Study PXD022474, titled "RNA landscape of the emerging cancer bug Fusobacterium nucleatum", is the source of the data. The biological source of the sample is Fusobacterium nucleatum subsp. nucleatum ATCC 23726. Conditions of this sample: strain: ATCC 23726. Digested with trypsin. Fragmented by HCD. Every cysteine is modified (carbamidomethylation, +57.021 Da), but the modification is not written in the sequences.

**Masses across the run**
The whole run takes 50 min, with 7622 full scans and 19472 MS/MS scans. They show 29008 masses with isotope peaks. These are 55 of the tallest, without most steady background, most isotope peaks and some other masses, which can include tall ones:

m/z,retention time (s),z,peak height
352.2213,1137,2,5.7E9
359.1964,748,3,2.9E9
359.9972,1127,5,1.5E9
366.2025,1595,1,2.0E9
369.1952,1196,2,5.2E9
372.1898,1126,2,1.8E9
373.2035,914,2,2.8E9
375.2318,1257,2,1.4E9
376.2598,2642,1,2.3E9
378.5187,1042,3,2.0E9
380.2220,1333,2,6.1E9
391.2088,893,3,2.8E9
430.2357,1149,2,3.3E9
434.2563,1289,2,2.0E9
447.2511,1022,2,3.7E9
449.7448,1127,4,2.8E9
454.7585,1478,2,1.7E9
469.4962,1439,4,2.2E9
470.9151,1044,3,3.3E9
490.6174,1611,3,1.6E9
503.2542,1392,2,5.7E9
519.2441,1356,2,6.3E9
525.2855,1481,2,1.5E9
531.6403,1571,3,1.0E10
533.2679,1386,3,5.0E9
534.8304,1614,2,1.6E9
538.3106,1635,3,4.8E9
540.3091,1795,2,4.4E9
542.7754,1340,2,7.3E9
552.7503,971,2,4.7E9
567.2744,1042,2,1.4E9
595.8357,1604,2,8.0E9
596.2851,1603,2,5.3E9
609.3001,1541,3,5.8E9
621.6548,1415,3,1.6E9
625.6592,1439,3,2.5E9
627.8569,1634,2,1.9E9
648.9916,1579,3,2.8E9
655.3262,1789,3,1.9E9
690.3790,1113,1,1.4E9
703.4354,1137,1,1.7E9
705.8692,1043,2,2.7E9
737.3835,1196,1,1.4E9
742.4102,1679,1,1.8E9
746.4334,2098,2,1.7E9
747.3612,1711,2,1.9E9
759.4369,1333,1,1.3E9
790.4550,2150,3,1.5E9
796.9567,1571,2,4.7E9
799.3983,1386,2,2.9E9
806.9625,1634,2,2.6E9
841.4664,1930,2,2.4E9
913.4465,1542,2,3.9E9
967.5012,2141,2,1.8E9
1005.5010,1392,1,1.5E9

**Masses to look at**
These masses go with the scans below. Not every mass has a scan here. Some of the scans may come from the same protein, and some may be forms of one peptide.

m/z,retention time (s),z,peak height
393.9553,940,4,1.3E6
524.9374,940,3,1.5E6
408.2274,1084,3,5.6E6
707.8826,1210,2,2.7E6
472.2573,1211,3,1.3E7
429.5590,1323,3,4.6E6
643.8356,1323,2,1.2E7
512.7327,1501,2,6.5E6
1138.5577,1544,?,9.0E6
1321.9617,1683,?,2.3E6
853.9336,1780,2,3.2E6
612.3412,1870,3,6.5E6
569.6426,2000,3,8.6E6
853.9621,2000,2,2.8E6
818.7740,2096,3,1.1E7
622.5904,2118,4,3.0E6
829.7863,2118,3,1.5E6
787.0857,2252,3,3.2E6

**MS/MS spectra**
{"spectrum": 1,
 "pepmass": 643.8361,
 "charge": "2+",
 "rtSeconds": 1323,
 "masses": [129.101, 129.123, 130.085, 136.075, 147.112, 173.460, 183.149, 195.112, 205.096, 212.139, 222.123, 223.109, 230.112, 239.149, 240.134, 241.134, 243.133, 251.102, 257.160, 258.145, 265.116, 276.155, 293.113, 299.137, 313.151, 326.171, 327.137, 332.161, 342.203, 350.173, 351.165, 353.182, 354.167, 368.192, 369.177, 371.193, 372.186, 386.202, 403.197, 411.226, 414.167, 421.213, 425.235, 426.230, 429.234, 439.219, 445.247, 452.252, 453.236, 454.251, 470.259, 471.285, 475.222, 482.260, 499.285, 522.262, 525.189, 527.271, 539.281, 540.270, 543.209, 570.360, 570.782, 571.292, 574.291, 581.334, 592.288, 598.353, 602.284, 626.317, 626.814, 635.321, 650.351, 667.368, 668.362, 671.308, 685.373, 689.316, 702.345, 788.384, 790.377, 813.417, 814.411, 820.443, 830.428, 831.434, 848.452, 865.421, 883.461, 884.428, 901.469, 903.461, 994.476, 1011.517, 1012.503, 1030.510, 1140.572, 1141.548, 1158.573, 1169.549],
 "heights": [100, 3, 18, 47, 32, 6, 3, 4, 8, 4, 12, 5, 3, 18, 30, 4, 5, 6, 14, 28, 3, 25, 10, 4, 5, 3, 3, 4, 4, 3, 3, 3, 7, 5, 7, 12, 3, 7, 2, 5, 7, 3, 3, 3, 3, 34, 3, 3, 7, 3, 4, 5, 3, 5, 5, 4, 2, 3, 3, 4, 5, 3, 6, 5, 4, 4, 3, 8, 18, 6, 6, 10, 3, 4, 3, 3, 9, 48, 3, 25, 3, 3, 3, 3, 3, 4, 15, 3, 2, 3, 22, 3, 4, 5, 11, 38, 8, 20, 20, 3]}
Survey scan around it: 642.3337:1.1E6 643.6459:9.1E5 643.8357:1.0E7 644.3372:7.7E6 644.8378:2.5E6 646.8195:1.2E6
ID: KQELVSYYEK 99%
Peak identities:
mz,ion
147.112,y1
276.155,y2
439.219,y3
602.284,y4
689.316,y5
788.384,y6
901.469,y7
1030.510,y8
1158.573,y9
257.160,b2
386.202,b3
499.285,b4
598.353,b5
848.452,b7
1011.517,b8
1140.572,b9
570.782,b9++
129.101,y1-H2O
130.085,y1-NH3
258.145,y2-H2O
421.213,y3-H2O
671.308,y5-H2O
883.461,y7-H2O
1012.503,y8-H2O
1141.548,y9-NH3
239.149,b2-H2O
240.134,b2-NH3
368.192,b3-H2O
369.177,b3-NH3
482.260,b4-NH3
581.334,b5-NH3
668.362,b6-NH3
831.434,b7-NH3
994.476,b8-NH3
570.360,a5
635.321,precursor-NH3++
223.109,int(SY-CO)
243.133,int(EL)
251.102,int(SY)
265.116,int(YE-CO)
293.113,int(YE)
299.137,int(YY-CO)
327.137,int(YY)
332.161,int(VSY-H2O)
342.203,int(ELV)
350.173,int(VSY)
353.182,int(QEL-H2O)
371.193,int(QEL)
414.167,int(SYY)
429.234,int(ELVS)
470.259,int(QELV)
543.209,int(SYYE)
136.075,immonium Y

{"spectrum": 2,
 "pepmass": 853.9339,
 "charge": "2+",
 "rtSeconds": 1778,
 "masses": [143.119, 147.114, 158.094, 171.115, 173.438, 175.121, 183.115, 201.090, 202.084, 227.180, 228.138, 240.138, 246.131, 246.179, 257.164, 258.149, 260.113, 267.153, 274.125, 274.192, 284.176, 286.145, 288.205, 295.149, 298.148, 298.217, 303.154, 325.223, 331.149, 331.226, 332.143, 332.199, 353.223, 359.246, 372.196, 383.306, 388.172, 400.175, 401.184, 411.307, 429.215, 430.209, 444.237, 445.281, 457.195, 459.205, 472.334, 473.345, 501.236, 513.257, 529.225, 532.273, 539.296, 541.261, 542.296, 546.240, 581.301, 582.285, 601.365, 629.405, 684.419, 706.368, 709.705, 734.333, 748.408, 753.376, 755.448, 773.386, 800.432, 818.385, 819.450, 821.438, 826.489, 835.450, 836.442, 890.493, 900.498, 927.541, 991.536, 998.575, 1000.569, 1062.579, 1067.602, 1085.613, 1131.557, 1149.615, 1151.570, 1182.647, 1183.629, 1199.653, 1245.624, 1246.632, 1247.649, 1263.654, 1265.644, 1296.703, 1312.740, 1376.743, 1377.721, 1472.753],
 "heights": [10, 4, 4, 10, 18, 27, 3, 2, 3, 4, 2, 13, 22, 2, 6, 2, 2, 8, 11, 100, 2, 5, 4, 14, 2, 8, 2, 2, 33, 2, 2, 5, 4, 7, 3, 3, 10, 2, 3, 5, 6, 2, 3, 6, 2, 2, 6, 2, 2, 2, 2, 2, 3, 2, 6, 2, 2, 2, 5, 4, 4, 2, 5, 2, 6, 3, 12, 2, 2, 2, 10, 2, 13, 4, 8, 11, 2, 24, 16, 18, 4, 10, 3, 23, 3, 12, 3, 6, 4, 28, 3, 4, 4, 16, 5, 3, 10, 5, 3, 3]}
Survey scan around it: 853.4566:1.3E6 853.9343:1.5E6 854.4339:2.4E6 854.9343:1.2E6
ID: AVCLNSATAAM[+15.9949]ELALR 99%
Peak identities:
mz,ion
175.121,y1
288.205,y2
359.246,y3
472.334,y4
601.365,y5
748.408,y6
819.450,y7
890.493,y8
991.536,y9
1062.579,y10
1149.615,y11
1263.654,y12
1376.743,y13
171.115,b2
331.149,b3
444.237,b4
158.094,y1-NH3
755.448,y7-CH4SO
826.489,y8-CH4SO
927.541,y9-CH4SO
998.575,y10-CH4SO
1085.613,y11-CH4SO
1199.653,y12-CH4SO
1245.624,y12-H2O
1246.632,y12-NH3
1312.740,y13-CH4SO
541.261,b5-NH3
143.119,a2
303.154,a3
298.217,int(LAL)
388.172,int(CLN)

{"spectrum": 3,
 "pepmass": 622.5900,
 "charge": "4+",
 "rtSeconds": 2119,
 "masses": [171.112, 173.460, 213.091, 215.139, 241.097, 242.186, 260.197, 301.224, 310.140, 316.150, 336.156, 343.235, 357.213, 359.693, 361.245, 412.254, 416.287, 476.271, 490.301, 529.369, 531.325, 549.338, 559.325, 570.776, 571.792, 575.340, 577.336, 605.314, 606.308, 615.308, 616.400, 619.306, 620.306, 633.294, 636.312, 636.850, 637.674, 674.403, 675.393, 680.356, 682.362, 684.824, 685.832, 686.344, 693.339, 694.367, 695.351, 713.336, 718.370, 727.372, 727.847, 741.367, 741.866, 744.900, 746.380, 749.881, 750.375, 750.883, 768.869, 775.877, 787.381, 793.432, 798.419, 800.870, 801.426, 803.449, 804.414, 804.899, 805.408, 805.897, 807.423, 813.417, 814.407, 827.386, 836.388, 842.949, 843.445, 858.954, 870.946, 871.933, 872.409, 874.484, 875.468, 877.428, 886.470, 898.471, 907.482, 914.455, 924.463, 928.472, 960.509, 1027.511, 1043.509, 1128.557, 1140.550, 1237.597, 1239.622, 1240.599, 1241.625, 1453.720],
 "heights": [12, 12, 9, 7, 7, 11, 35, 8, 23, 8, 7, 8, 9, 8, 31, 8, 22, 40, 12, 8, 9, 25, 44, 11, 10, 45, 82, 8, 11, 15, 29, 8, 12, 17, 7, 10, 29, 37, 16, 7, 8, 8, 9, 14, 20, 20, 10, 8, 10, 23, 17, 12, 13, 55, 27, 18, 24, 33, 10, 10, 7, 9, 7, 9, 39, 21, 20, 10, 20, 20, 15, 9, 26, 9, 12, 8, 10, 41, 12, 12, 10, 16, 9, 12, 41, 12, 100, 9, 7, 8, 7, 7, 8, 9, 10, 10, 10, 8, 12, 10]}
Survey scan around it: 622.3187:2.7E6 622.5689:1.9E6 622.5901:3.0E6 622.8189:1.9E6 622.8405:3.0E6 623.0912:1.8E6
ID: KITFSPPDITDREIAEVVDTLK 99%
Peak identities:
mz,ion
260.197,y2
361.245,y3
476.271,y4
575.340,y5
674.403,y6
803.449,y7
874.484,y8
636.850,y11++
694.367,y12++
744.900,y13++
801.426,y14++
858.954,y15++
637.674,y17+++
242.186,b2
343.235,b3
490.301,b4
577.336,b5
886.470,b8
750.883,b13++
807.423,b14++
842.949,b15++
907.482,b16++
605.314,b16+++
559.325,b5-H2O
798.419,b14-H2O++
898.471,b16-H2O++
549.338,a5
215.139,int(IT)
310.140,int(PPD)
316.150,int(VDT)
336.156,int(TFS)
843.445,b15++ isotope

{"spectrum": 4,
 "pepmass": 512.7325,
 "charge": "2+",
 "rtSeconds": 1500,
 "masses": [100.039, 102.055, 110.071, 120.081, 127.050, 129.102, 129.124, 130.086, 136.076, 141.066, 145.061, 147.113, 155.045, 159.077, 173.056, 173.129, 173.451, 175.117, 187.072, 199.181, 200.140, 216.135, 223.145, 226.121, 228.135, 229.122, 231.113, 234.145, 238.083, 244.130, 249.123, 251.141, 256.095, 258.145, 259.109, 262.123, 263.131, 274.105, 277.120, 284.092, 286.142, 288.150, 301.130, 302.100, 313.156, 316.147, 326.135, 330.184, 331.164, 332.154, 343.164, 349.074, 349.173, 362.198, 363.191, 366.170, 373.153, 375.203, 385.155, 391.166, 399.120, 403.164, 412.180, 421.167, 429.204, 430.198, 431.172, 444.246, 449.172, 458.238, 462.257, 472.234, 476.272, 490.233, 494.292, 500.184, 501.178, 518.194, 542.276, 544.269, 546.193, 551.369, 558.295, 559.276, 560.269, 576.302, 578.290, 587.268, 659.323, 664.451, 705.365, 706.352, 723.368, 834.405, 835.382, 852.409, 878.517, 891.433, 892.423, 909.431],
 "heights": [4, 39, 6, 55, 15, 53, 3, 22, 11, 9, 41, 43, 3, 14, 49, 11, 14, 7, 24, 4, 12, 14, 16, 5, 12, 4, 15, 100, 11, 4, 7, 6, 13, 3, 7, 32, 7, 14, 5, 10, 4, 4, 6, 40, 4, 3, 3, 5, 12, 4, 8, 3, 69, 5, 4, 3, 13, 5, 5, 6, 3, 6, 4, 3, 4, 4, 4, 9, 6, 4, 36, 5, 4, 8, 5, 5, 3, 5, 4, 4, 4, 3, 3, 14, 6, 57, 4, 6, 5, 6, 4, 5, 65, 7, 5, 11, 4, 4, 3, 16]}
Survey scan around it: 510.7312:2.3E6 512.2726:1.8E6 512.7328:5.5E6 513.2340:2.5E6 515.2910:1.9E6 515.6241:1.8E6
ID: N[+0.9840]GEFNIDSK 99%
Peak identities:
mz,ion
147.113,y1
234.145,y2
349.173,y3
462.257,y4
576.302,y5
723.368,y6
852.409,y7
909.431,y8
173.056,b2
302.100,b3
449.172,b4
129.102,y1-H2O
130.086,y1-NH3
216.135,y2-H2O
331.164,y3-H2O
444.246,y4-H2O
558.295,y5-H2O
559.276,y5-NH3
705.365,y6-H2O
834.405,y7-H2O
835.382,y7-NH3
891.433,y8-H2O
155.045,b2-H2O
284.092,b3-H2O
145.061,a2
274.105,a3
159.077,int(GE-CO)
187.072,int(GE)
200.140,int(NI-CO)
228.135,int(NI)
249.123,int(EF-CO)
259.109,int(EF-H2O)
277.120,int(EF)
343.164,int(NID)
375.203,int(FNI)
490.233,int(FNID)
102.055,immonium E
120.081,immonium F

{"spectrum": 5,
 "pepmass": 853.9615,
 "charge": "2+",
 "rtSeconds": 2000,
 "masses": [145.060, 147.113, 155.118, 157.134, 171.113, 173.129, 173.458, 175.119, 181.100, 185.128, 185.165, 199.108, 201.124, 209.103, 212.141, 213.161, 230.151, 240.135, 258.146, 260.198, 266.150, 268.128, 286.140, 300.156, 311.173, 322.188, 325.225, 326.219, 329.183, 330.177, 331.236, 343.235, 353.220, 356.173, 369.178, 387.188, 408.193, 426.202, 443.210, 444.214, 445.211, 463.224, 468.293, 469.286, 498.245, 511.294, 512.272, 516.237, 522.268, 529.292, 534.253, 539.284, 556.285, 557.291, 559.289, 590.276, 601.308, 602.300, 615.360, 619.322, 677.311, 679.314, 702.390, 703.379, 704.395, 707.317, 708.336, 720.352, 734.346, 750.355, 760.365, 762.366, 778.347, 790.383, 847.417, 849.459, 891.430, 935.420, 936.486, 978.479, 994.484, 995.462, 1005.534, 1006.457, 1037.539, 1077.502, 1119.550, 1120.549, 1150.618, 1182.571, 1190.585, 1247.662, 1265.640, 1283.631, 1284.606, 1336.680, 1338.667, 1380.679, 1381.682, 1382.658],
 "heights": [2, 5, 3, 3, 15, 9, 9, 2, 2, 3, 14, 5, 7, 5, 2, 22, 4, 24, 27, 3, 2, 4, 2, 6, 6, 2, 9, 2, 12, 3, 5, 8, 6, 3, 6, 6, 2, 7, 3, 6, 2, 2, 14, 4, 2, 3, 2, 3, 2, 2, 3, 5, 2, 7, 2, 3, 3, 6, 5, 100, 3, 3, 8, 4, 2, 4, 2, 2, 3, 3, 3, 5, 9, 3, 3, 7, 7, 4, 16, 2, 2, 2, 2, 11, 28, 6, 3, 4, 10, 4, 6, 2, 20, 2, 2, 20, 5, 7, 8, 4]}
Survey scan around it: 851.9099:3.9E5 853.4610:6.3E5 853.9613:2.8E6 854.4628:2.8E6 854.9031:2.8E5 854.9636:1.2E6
ID: IGSIADITSFSFHAIK 99%
Peak identities:
mz,ion
147.113,y1
260.198,y2
331.236,y3
468.293,y4
615.360,y5
702.390,y6
849.459,y7
936.486,y8
1037.539,y9
1150.618,y10
1265.640,y11
1336.680,y12
171.113,b2
258.146,b3
557.291,b6
1005.534,b10
1247.662,y11-H2O
240.135,b3-H2O
353.220,b4-H2O
539.284,b6-H2O
230.151,a3
300.156,int(IAD)
322.188,int(HAI)
329.183,int(GSIA)
356.173,int(FHA)
387.188,int(SIAD)

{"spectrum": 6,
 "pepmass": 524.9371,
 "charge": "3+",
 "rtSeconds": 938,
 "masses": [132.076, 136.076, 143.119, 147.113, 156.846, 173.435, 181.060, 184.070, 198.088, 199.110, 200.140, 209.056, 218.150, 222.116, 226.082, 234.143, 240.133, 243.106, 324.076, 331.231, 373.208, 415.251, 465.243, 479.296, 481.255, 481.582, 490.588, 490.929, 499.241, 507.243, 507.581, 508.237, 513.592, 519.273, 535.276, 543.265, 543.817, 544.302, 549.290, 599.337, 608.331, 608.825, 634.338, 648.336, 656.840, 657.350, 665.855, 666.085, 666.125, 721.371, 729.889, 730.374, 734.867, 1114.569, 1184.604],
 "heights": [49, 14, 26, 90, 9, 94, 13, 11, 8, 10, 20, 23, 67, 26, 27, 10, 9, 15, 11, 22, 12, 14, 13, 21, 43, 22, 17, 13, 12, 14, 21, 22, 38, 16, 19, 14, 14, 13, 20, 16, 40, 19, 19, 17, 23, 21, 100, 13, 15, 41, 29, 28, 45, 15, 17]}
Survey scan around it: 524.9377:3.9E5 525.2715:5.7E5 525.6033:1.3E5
ID: NQDEEKRNEVIAK 99%
Peak identities:
mz,ion
147.113,y1
218.150,y2
331.231,y3
415.251,y7++
479.296,y8++
543.817,y9++
608.331,y10++
665.855,y11++
729.889,y12++
243.106,b2
200.140,y2-H2O
599.337,y10-H2O++
656.840,y11-H2O++
657.350,y11-NH3++
721.371,y12-NH3++
226.082,b2-NH3

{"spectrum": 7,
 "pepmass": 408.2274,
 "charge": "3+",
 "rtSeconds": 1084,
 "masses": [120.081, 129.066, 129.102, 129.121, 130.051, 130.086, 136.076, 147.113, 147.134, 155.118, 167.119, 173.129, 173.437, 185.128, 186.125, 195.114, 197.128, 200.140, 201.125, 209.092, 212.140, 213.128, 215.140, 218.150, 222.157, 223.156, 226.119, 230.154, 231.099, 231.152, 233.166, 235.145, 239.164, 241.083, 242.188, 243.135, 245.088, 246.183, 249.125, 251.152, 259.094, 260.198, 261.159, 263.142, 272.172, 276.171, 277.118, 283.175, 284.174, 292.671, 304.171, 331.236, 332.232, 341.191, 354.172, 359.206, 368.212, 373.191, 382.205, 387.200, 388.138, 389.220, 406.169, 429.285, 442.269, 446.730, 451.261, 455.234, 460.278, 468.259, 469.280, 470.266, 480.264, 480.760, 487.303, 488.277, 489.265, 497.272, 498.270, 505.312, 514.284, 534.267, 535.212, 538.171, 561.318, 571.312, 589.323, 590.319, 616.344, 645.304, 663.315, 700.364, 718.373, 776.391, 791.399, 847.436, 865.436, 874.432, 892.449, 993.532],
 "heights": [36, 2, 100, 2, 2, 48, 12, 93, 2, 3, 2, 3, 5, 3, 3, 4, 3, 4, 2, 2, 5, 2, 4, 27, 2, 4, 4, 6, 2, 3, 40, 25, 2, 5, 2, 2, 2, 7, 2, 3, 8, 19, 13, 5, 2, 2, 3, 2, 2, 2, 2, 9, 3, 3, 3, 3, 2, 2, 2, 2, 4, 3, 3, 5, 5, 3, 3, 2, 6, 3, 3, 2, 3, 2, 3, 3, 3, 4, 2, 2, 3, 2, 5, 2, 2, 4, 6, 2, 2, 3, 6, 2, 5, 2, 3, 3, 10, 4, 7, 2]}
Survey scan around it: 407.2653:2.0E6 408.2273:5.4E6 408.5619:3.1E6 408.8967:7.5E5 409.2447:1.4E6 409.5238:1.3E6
ID: TKKFEEEIAK 99%
Peak identities:
mz,ion
147.113,y1
218.150,y2
331.236,y3
460.278,y4
589.323,y5
718.373,y6
865.436,y7
993.532,y8
497.272,y8++
561.318,y9++
230.154,b2
505.312,b4
382.205,b6++
892.449,b7
446.730,b7++
129.102,y1-H2O
130.086,y1-NH3
200.140,y2-H2O
201.125,y2-NH3
442.269,y4-H2O
571.312,y5-H2O
700.364,y6-H2O
847.436,y7-H2O
212.140,b2-H2O
213.128,b2-NH3
487.303,b4-H2O
616.344,b5-H2O
373.191,b6-H2O++
874.432,b7-H2O
185.128,int(IA)
215.140,int(EI-CO)
231.099,int(EE-CO)
241.083,int(EE-H2O)
243.135,int(EI)
249.125,int(FE-CO)
259.094,int(EE)
276.171,int(KF)
277.118,int(FE)
388.138,int(EEE)
120.081,immonium F

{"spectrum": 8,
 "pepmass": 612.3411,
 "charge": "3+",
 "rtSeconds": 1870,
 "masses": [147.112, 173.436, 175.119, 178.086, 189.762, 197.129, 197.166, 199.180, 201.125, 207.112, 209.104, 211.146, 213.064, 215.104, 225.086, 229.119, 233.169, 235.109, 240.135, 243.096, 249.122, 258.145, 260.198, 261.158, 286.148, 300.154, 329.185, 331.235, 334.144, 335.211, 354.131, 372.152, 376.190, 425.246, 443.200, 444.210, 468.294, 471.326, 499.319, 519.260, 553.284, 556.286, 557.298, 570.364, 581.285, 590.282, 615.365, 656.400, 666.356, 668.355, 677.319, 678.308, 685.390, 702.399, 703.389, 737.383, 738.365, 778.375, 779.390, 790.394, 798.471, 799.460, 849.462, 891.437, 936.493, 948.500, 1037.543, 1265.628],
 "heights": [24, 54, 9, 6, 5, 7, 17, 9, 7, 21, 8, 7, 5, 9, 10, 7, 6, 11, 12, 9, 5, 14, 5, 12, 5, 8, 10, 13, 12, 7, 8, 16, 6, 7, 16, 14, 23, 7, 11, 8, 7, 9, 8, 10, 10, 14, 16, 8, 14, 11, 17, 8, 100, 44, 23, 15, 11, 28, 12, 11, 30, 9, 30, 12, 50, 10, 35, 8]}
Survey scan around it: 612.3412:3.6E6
Relative to scan 5, the neutral mass is about 128.09 Da heavier. Recurring here: scan 5's y2, y3, y4, y5, y6, y7, y8 and y9. Moved by the same mass: that scan's b6 to 685.390 (b7 here).
ID: KIGSIADITSFSFHAIK 99%
Peak identities:
mz,ion
147.112,y1
260.198,y2
331.235,y3
468.294,y4
615.365,y5
702.399,y6
849.462,y7
936.493,y8
1037.543,y9
499.319,b5
570.364,b6
685.390,b7
798.471,b8
668.355,b7-NH3
201.125,int(SI)
207.112,int(SF-CO)
209.104,int(HA)
229.119,int(DI)
235.109,int(SF)
240.135,int(IGS-H2O)
258.145,int(IGS)
300.154,int(IAD)
329.185,int(GSIA)

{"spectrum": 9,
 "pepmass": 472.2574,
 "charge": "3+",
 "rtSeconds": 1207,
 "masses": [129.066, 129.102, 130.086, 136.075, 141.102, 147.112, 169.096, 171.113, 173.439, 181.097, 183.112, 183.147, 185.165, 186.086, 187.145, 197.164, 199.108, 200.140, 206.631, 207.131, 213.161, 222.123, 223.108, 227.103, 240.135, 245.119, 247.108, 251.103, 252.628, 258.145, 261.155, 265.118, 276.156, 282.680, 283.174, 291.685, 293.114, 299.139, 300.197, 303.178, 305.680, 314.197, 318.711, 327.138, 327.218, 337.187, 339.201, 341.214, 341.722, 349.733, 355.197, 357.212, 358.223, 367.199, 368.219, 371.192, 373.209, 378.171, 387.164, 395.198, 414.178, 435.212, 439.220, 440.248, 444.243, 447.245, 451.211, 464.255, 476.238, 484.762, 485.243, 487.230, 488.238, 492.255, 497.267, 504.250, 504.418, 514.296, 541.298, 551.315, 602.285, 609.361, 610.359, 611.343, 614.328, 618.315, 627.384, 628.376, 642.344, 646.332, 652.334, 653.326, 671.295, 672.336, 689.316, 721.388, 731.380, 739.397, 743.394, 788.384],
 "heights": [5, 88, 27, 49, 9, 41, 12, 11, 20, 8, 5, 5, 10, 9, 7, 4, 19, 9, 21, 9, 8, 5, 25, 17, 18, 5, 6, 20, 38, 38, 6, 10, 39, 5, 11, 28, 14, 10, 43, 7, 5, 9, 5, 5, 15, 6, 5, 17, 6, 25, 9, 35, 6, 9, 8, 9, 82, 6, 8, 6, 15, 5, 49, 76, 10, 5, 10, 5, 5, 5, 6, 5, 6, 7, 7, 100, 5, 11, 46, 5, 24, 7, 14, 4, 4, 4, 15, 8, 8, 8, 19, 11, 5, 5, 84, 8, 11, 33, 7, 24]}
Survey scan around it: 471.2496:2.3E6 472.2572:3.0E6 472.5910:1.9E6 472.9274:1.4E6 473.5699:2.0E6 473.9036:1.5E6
Compared with scan 1, this peptide measures about 128.09 Da heavier. The peaks in common include scan 1's y1, y2, y3, y4, y5 and y6. Shifted by that mass: scan 1's b3 to 514.296 (b4 here), b4 to 627.384 (b5 here).
ID: KKQELVSYYEK 99%
Peak identities:
mz,ion
147.112,y1
276.156,y2
439.220,y3
602.285,y4
689.316,y5
788.384,y6
129.102,b2++
514.296,b4
627.384,b5
314.197,b5++
130.086,y1-NH3
258.145,y2-H2O
671.295,y5-H2O
497.267,b4-NH3
610.359,b5-NH3
305.680,b5-NH3++
371.192,int(QEL)
136.075,immonium Y
Probably co-isolated: KEVM[+15.9949]PAPTPAPEK (3+, m/z 470.91): b3 357.212, y3 373.209, y4 444.243, b4 504.250, y5 541.298, y6 642.344, b6 672.336, y7 739.397

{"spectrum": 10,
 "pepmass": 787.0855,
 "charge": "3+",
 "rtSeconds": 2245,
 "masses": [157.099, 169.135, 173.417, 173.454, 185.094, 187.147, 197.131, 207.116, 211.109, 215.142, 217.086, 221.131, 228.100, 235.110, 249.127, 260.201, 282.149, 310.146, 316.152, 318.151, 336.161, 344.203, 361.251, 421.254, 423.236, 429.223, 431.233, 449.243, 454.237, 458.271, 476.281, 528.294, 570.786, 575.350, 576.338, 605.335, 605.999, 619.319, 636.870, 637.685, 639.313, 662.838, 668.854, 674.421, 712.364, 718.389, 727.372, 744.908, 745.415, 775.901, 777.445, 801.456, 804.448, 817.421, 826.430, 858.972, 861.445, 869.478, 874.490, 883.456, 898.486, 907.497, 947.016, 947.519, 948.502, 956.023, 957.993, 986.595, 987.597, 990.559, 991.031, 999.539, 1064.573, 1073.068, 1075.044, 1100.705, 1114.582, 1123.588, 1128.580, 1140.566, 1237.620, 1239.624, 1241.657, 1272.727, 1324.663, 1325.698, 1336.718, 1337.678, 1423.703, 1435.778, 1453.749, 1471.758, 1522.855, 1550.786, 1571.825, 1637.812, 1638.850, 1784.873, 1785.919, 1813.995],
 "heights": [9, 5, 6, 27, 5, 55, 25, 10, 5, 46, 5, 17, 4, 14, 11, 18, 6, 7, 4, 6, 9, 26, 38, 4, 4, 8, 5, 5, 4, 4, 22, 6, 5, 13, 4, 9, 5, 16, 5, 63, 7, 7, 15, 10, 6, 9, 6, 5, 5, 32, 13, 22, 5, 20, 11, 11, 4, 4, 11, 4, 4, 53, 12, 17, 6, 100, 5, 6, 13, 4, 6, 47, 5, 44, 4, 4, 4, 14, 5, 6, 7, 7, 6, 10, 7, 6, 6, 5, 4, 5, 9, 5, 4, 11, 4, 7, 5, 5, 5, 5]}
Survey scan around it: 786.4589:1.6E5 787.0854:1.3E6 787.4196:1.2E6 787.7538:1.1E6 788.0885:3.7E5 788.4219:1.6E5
Compared with scan 3, this peptide measures about 128.10 Da lighter. Shared peaks include that scan's y2, y3, y4, y5, y8, y13++ and y15++. Shifted by that mass: scan 3's b3 to 215.142 (b2 here), b5 to 449.243 (b4 here).
ID: ITFSPPDITDREIAEVVDTLK 99%
Peak identities:
mz,ion
260.201,y2
361.251,y3
476.281,y4
575.350,y5
674.421,y6
874.490,y8
987.597,y9
1272.727,y11
636.870,y11++
744.908,y13++
801.456,y14++
858.972,y15++
1813.995,y16
907.497,y16++
956.023,y17++
999.539,y18++
1073.068,y19++
1123.588,y20++
215.142,b2
449.243,b4
458.271,y4-H2O
1471.758,y13-NH3
898.486,y16-H2O++
947.016,y17-H2O++
947.519,y17-NH3++
1064.573,y19-NH3++
1114.582,y20-H2O++
197.131,b2-H2O
344.203,b3-H2O
431.233,b4-H2O
528.294,b5-H2O
991.031,b18-H2O++
187.147,a2
421.254,a4
157.099,int(SP-CO)
185.094,int(SP)
207.116,int(FS-CO)
217.086,int(TD)
221.131,int(TF-CO)
235.110,int(FS)
249.127,int(TF)
282.149,int(SPP)
310.146,int(PPD)
316.152,int(VDT)
318.151,int(TFS-H2O)
336.161,int(TFS)
429.223,int(FSPP)
639.313,int(PPDITD)
745.415,y13++ isotope

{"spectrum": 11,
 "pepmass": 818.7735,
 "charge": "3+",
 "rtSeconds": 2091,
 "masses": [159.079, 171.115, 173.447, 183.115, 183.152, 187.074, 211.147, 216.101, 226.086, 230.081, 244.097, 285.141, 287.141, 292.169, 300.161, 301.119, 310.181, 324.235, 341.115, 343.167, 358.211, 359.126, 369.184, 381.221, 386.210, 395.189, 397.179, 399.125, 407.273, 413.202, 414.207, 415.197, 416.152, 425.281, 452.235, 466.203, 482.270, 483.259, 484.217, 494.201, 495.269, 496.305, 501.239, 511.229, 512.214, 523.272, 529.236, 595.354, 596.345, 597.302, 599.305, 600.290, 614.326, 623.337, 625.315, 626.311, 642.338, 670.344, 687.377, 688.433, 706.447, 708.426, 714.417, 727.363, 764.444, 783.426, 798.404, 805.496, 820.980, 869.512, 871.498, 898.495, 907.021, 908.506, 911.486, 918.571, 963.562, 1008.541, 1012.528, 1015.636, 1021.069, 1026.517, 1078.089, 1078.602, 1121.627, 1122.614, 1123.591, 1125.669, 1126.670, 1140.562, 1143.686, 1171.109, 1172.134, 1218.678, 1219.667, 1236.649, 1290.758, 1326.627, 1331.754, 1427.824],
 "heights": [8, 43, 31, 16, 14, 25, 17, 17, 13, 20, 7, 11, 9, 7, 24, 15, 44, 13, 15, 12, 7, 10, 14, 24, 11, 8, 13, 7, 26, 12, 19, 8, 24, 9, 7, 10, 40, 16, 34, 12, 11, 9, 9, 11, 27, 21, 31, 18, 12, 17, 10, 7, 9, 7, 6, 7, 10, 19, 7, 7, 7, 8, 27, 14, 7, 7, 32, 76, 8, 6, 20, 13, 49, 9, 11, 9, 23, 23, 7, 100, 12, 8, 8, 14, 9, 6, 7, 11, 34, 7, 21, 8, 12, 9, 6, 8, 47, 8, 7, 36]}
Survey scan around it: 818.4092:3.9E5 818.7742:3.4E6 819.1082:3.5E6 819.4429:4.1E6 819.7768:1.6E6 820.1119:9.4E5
ID: LGENDIATNVHFQPLPLLTAYK 99%
Peak identities:
mz,ion
310.181,y2
381.221,y3
482.270,y4
595.354,y5
708.426,y6
805.496,y7
918.571,y8
1015.636,y9
1143.686,y10
1290.758,y11
1427.824,y12
714.417,y12++
820.980,y14++
871.498,y15++
907.021,y16++
963.562,y17++
1021.069,y18++
1078.089,y19++
1171.109,y21++
171.115,b2
300.161,b3
414.207,b4
529.236,b5
292.169,y2-H2O
1125.669,y10-H2O
1126.670,y10-NH3
898.495,y16-NH3++
397.179,b4-NH3
511.229,b5-H2O
512.214,b5-NH3
386.210,a4
501.239,a5
159.079,int(GE-CO)
183.152,int(PL-CO)
187.074,int(GE)
211.147,int(PL)
216.101,int(TN)
226.086,int(EN-H2O)
230.081,int(ND)
244.097,int(EN)
285.141,int(HF)
287.141,int(ATN)
301.119,int(GEN)
324.235,int(LPL)
341.115,int(END-H2O)
343.167,int(NDI)
359.126,int(END)
413.202,int(HFQ)
425.281,int(PLLT)
452.235,int(TNVH)

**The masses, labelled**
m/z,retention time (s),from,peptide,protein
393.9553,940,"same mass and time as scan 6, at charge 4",NQDEEKRNEVIAK,DegT/DnrJ/EryC1/StrS aminotransferase family protein (D5RFH3)
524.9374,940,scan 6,NQDEEKRNEVIAK,DegT/DnrJ/EryC1/StrS aminotransferase family protein (D5RFH3)
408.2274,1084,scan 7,TKKFEEEIAK,DegT/DnrJ/EryC1/StrS aminotransferase family protein (D5RFH3)
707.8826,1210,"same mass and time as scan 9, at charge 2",KKQELVSYYEK,DegT/DnrJ/EryC1/StrS aminotransferase family protein (D5RFH3)
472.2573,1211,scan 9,KKQELVSYYEK,DegT/DnrJ/EryC1/StrS aminotransferase family protein (D5RFH3)
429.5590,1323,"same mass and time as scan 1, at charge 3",KQELVSYYEK,DegT/DnrJ/EryC1/StrS aminotransferase family protein (D5RFH3)
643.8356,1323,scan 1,KQELVSYYEK,DegT/DnrJ/EryC1/StrS aminotransferase family protein (D5RFH3)
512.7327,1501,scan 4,N[+0.9840]GEFNIDSK,DegT/DnrJ/EryC1/StrS aminotransferase family protein (D5RFH3)
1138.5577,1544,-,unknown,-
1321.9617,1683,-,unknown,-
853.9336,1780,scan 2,AVCLNSATAAM[+15.9949]ELALR,DegT/DnrJ/EryC1/StrS aminotransferase family protein (D5RFH3)
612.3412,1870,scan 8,KIGSIADITSFSFHAIK,DegT/DnrJ/EryC1/StrS aminotransferase family protein (D5RFH3)
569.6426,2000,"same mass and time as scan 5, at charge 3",IGSIADITSFSFHAIK,DegT/DnrJ/EryC1/StrS aminotransferase family protein (D5RFH3)
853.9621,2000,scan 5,IGSIADITSFSFHAIK,DegT/DnrJ/EryC1/StrS aminotransferase family protein (D5RFH3)
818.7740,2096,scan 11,LGENDIATNVHFQPLPLLTAYK,DegT/DnrJ/EryC1/StrS aminotransferase family protein (D5RFH3)
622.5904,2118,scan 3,KITFSPPDITDREIAEVVDTLK,DegT/DnrJ/EryC1/StrS aminotransferase family protein (D5RFH3)
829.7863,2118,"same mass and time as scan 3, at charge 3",KITFSPPDITDREIAEVVDTLK,DegT/DnrJ/EryC1/StrS aminotransferase family protein (D5RFH3)
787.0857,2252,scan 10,ITFSPPDITDREIAEVVDTLK,DegT/DnrJ/EryC1/StrS aminotransferase family protein (D5RFH3)

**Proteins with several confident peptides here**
- Scans 1, 2, 3, 4, 5, 6, 7, 8, 9, 10 and 11: 11 peptides of DegT/DnrJ/EryC1/StrS aminotransferase family protein (HMPREF0397_1958, D5RFH3). These scans cover residues 11-32, 42-51, 58-73, 111-119, 190-206, 289-299 and 331-365 of its 409 residues.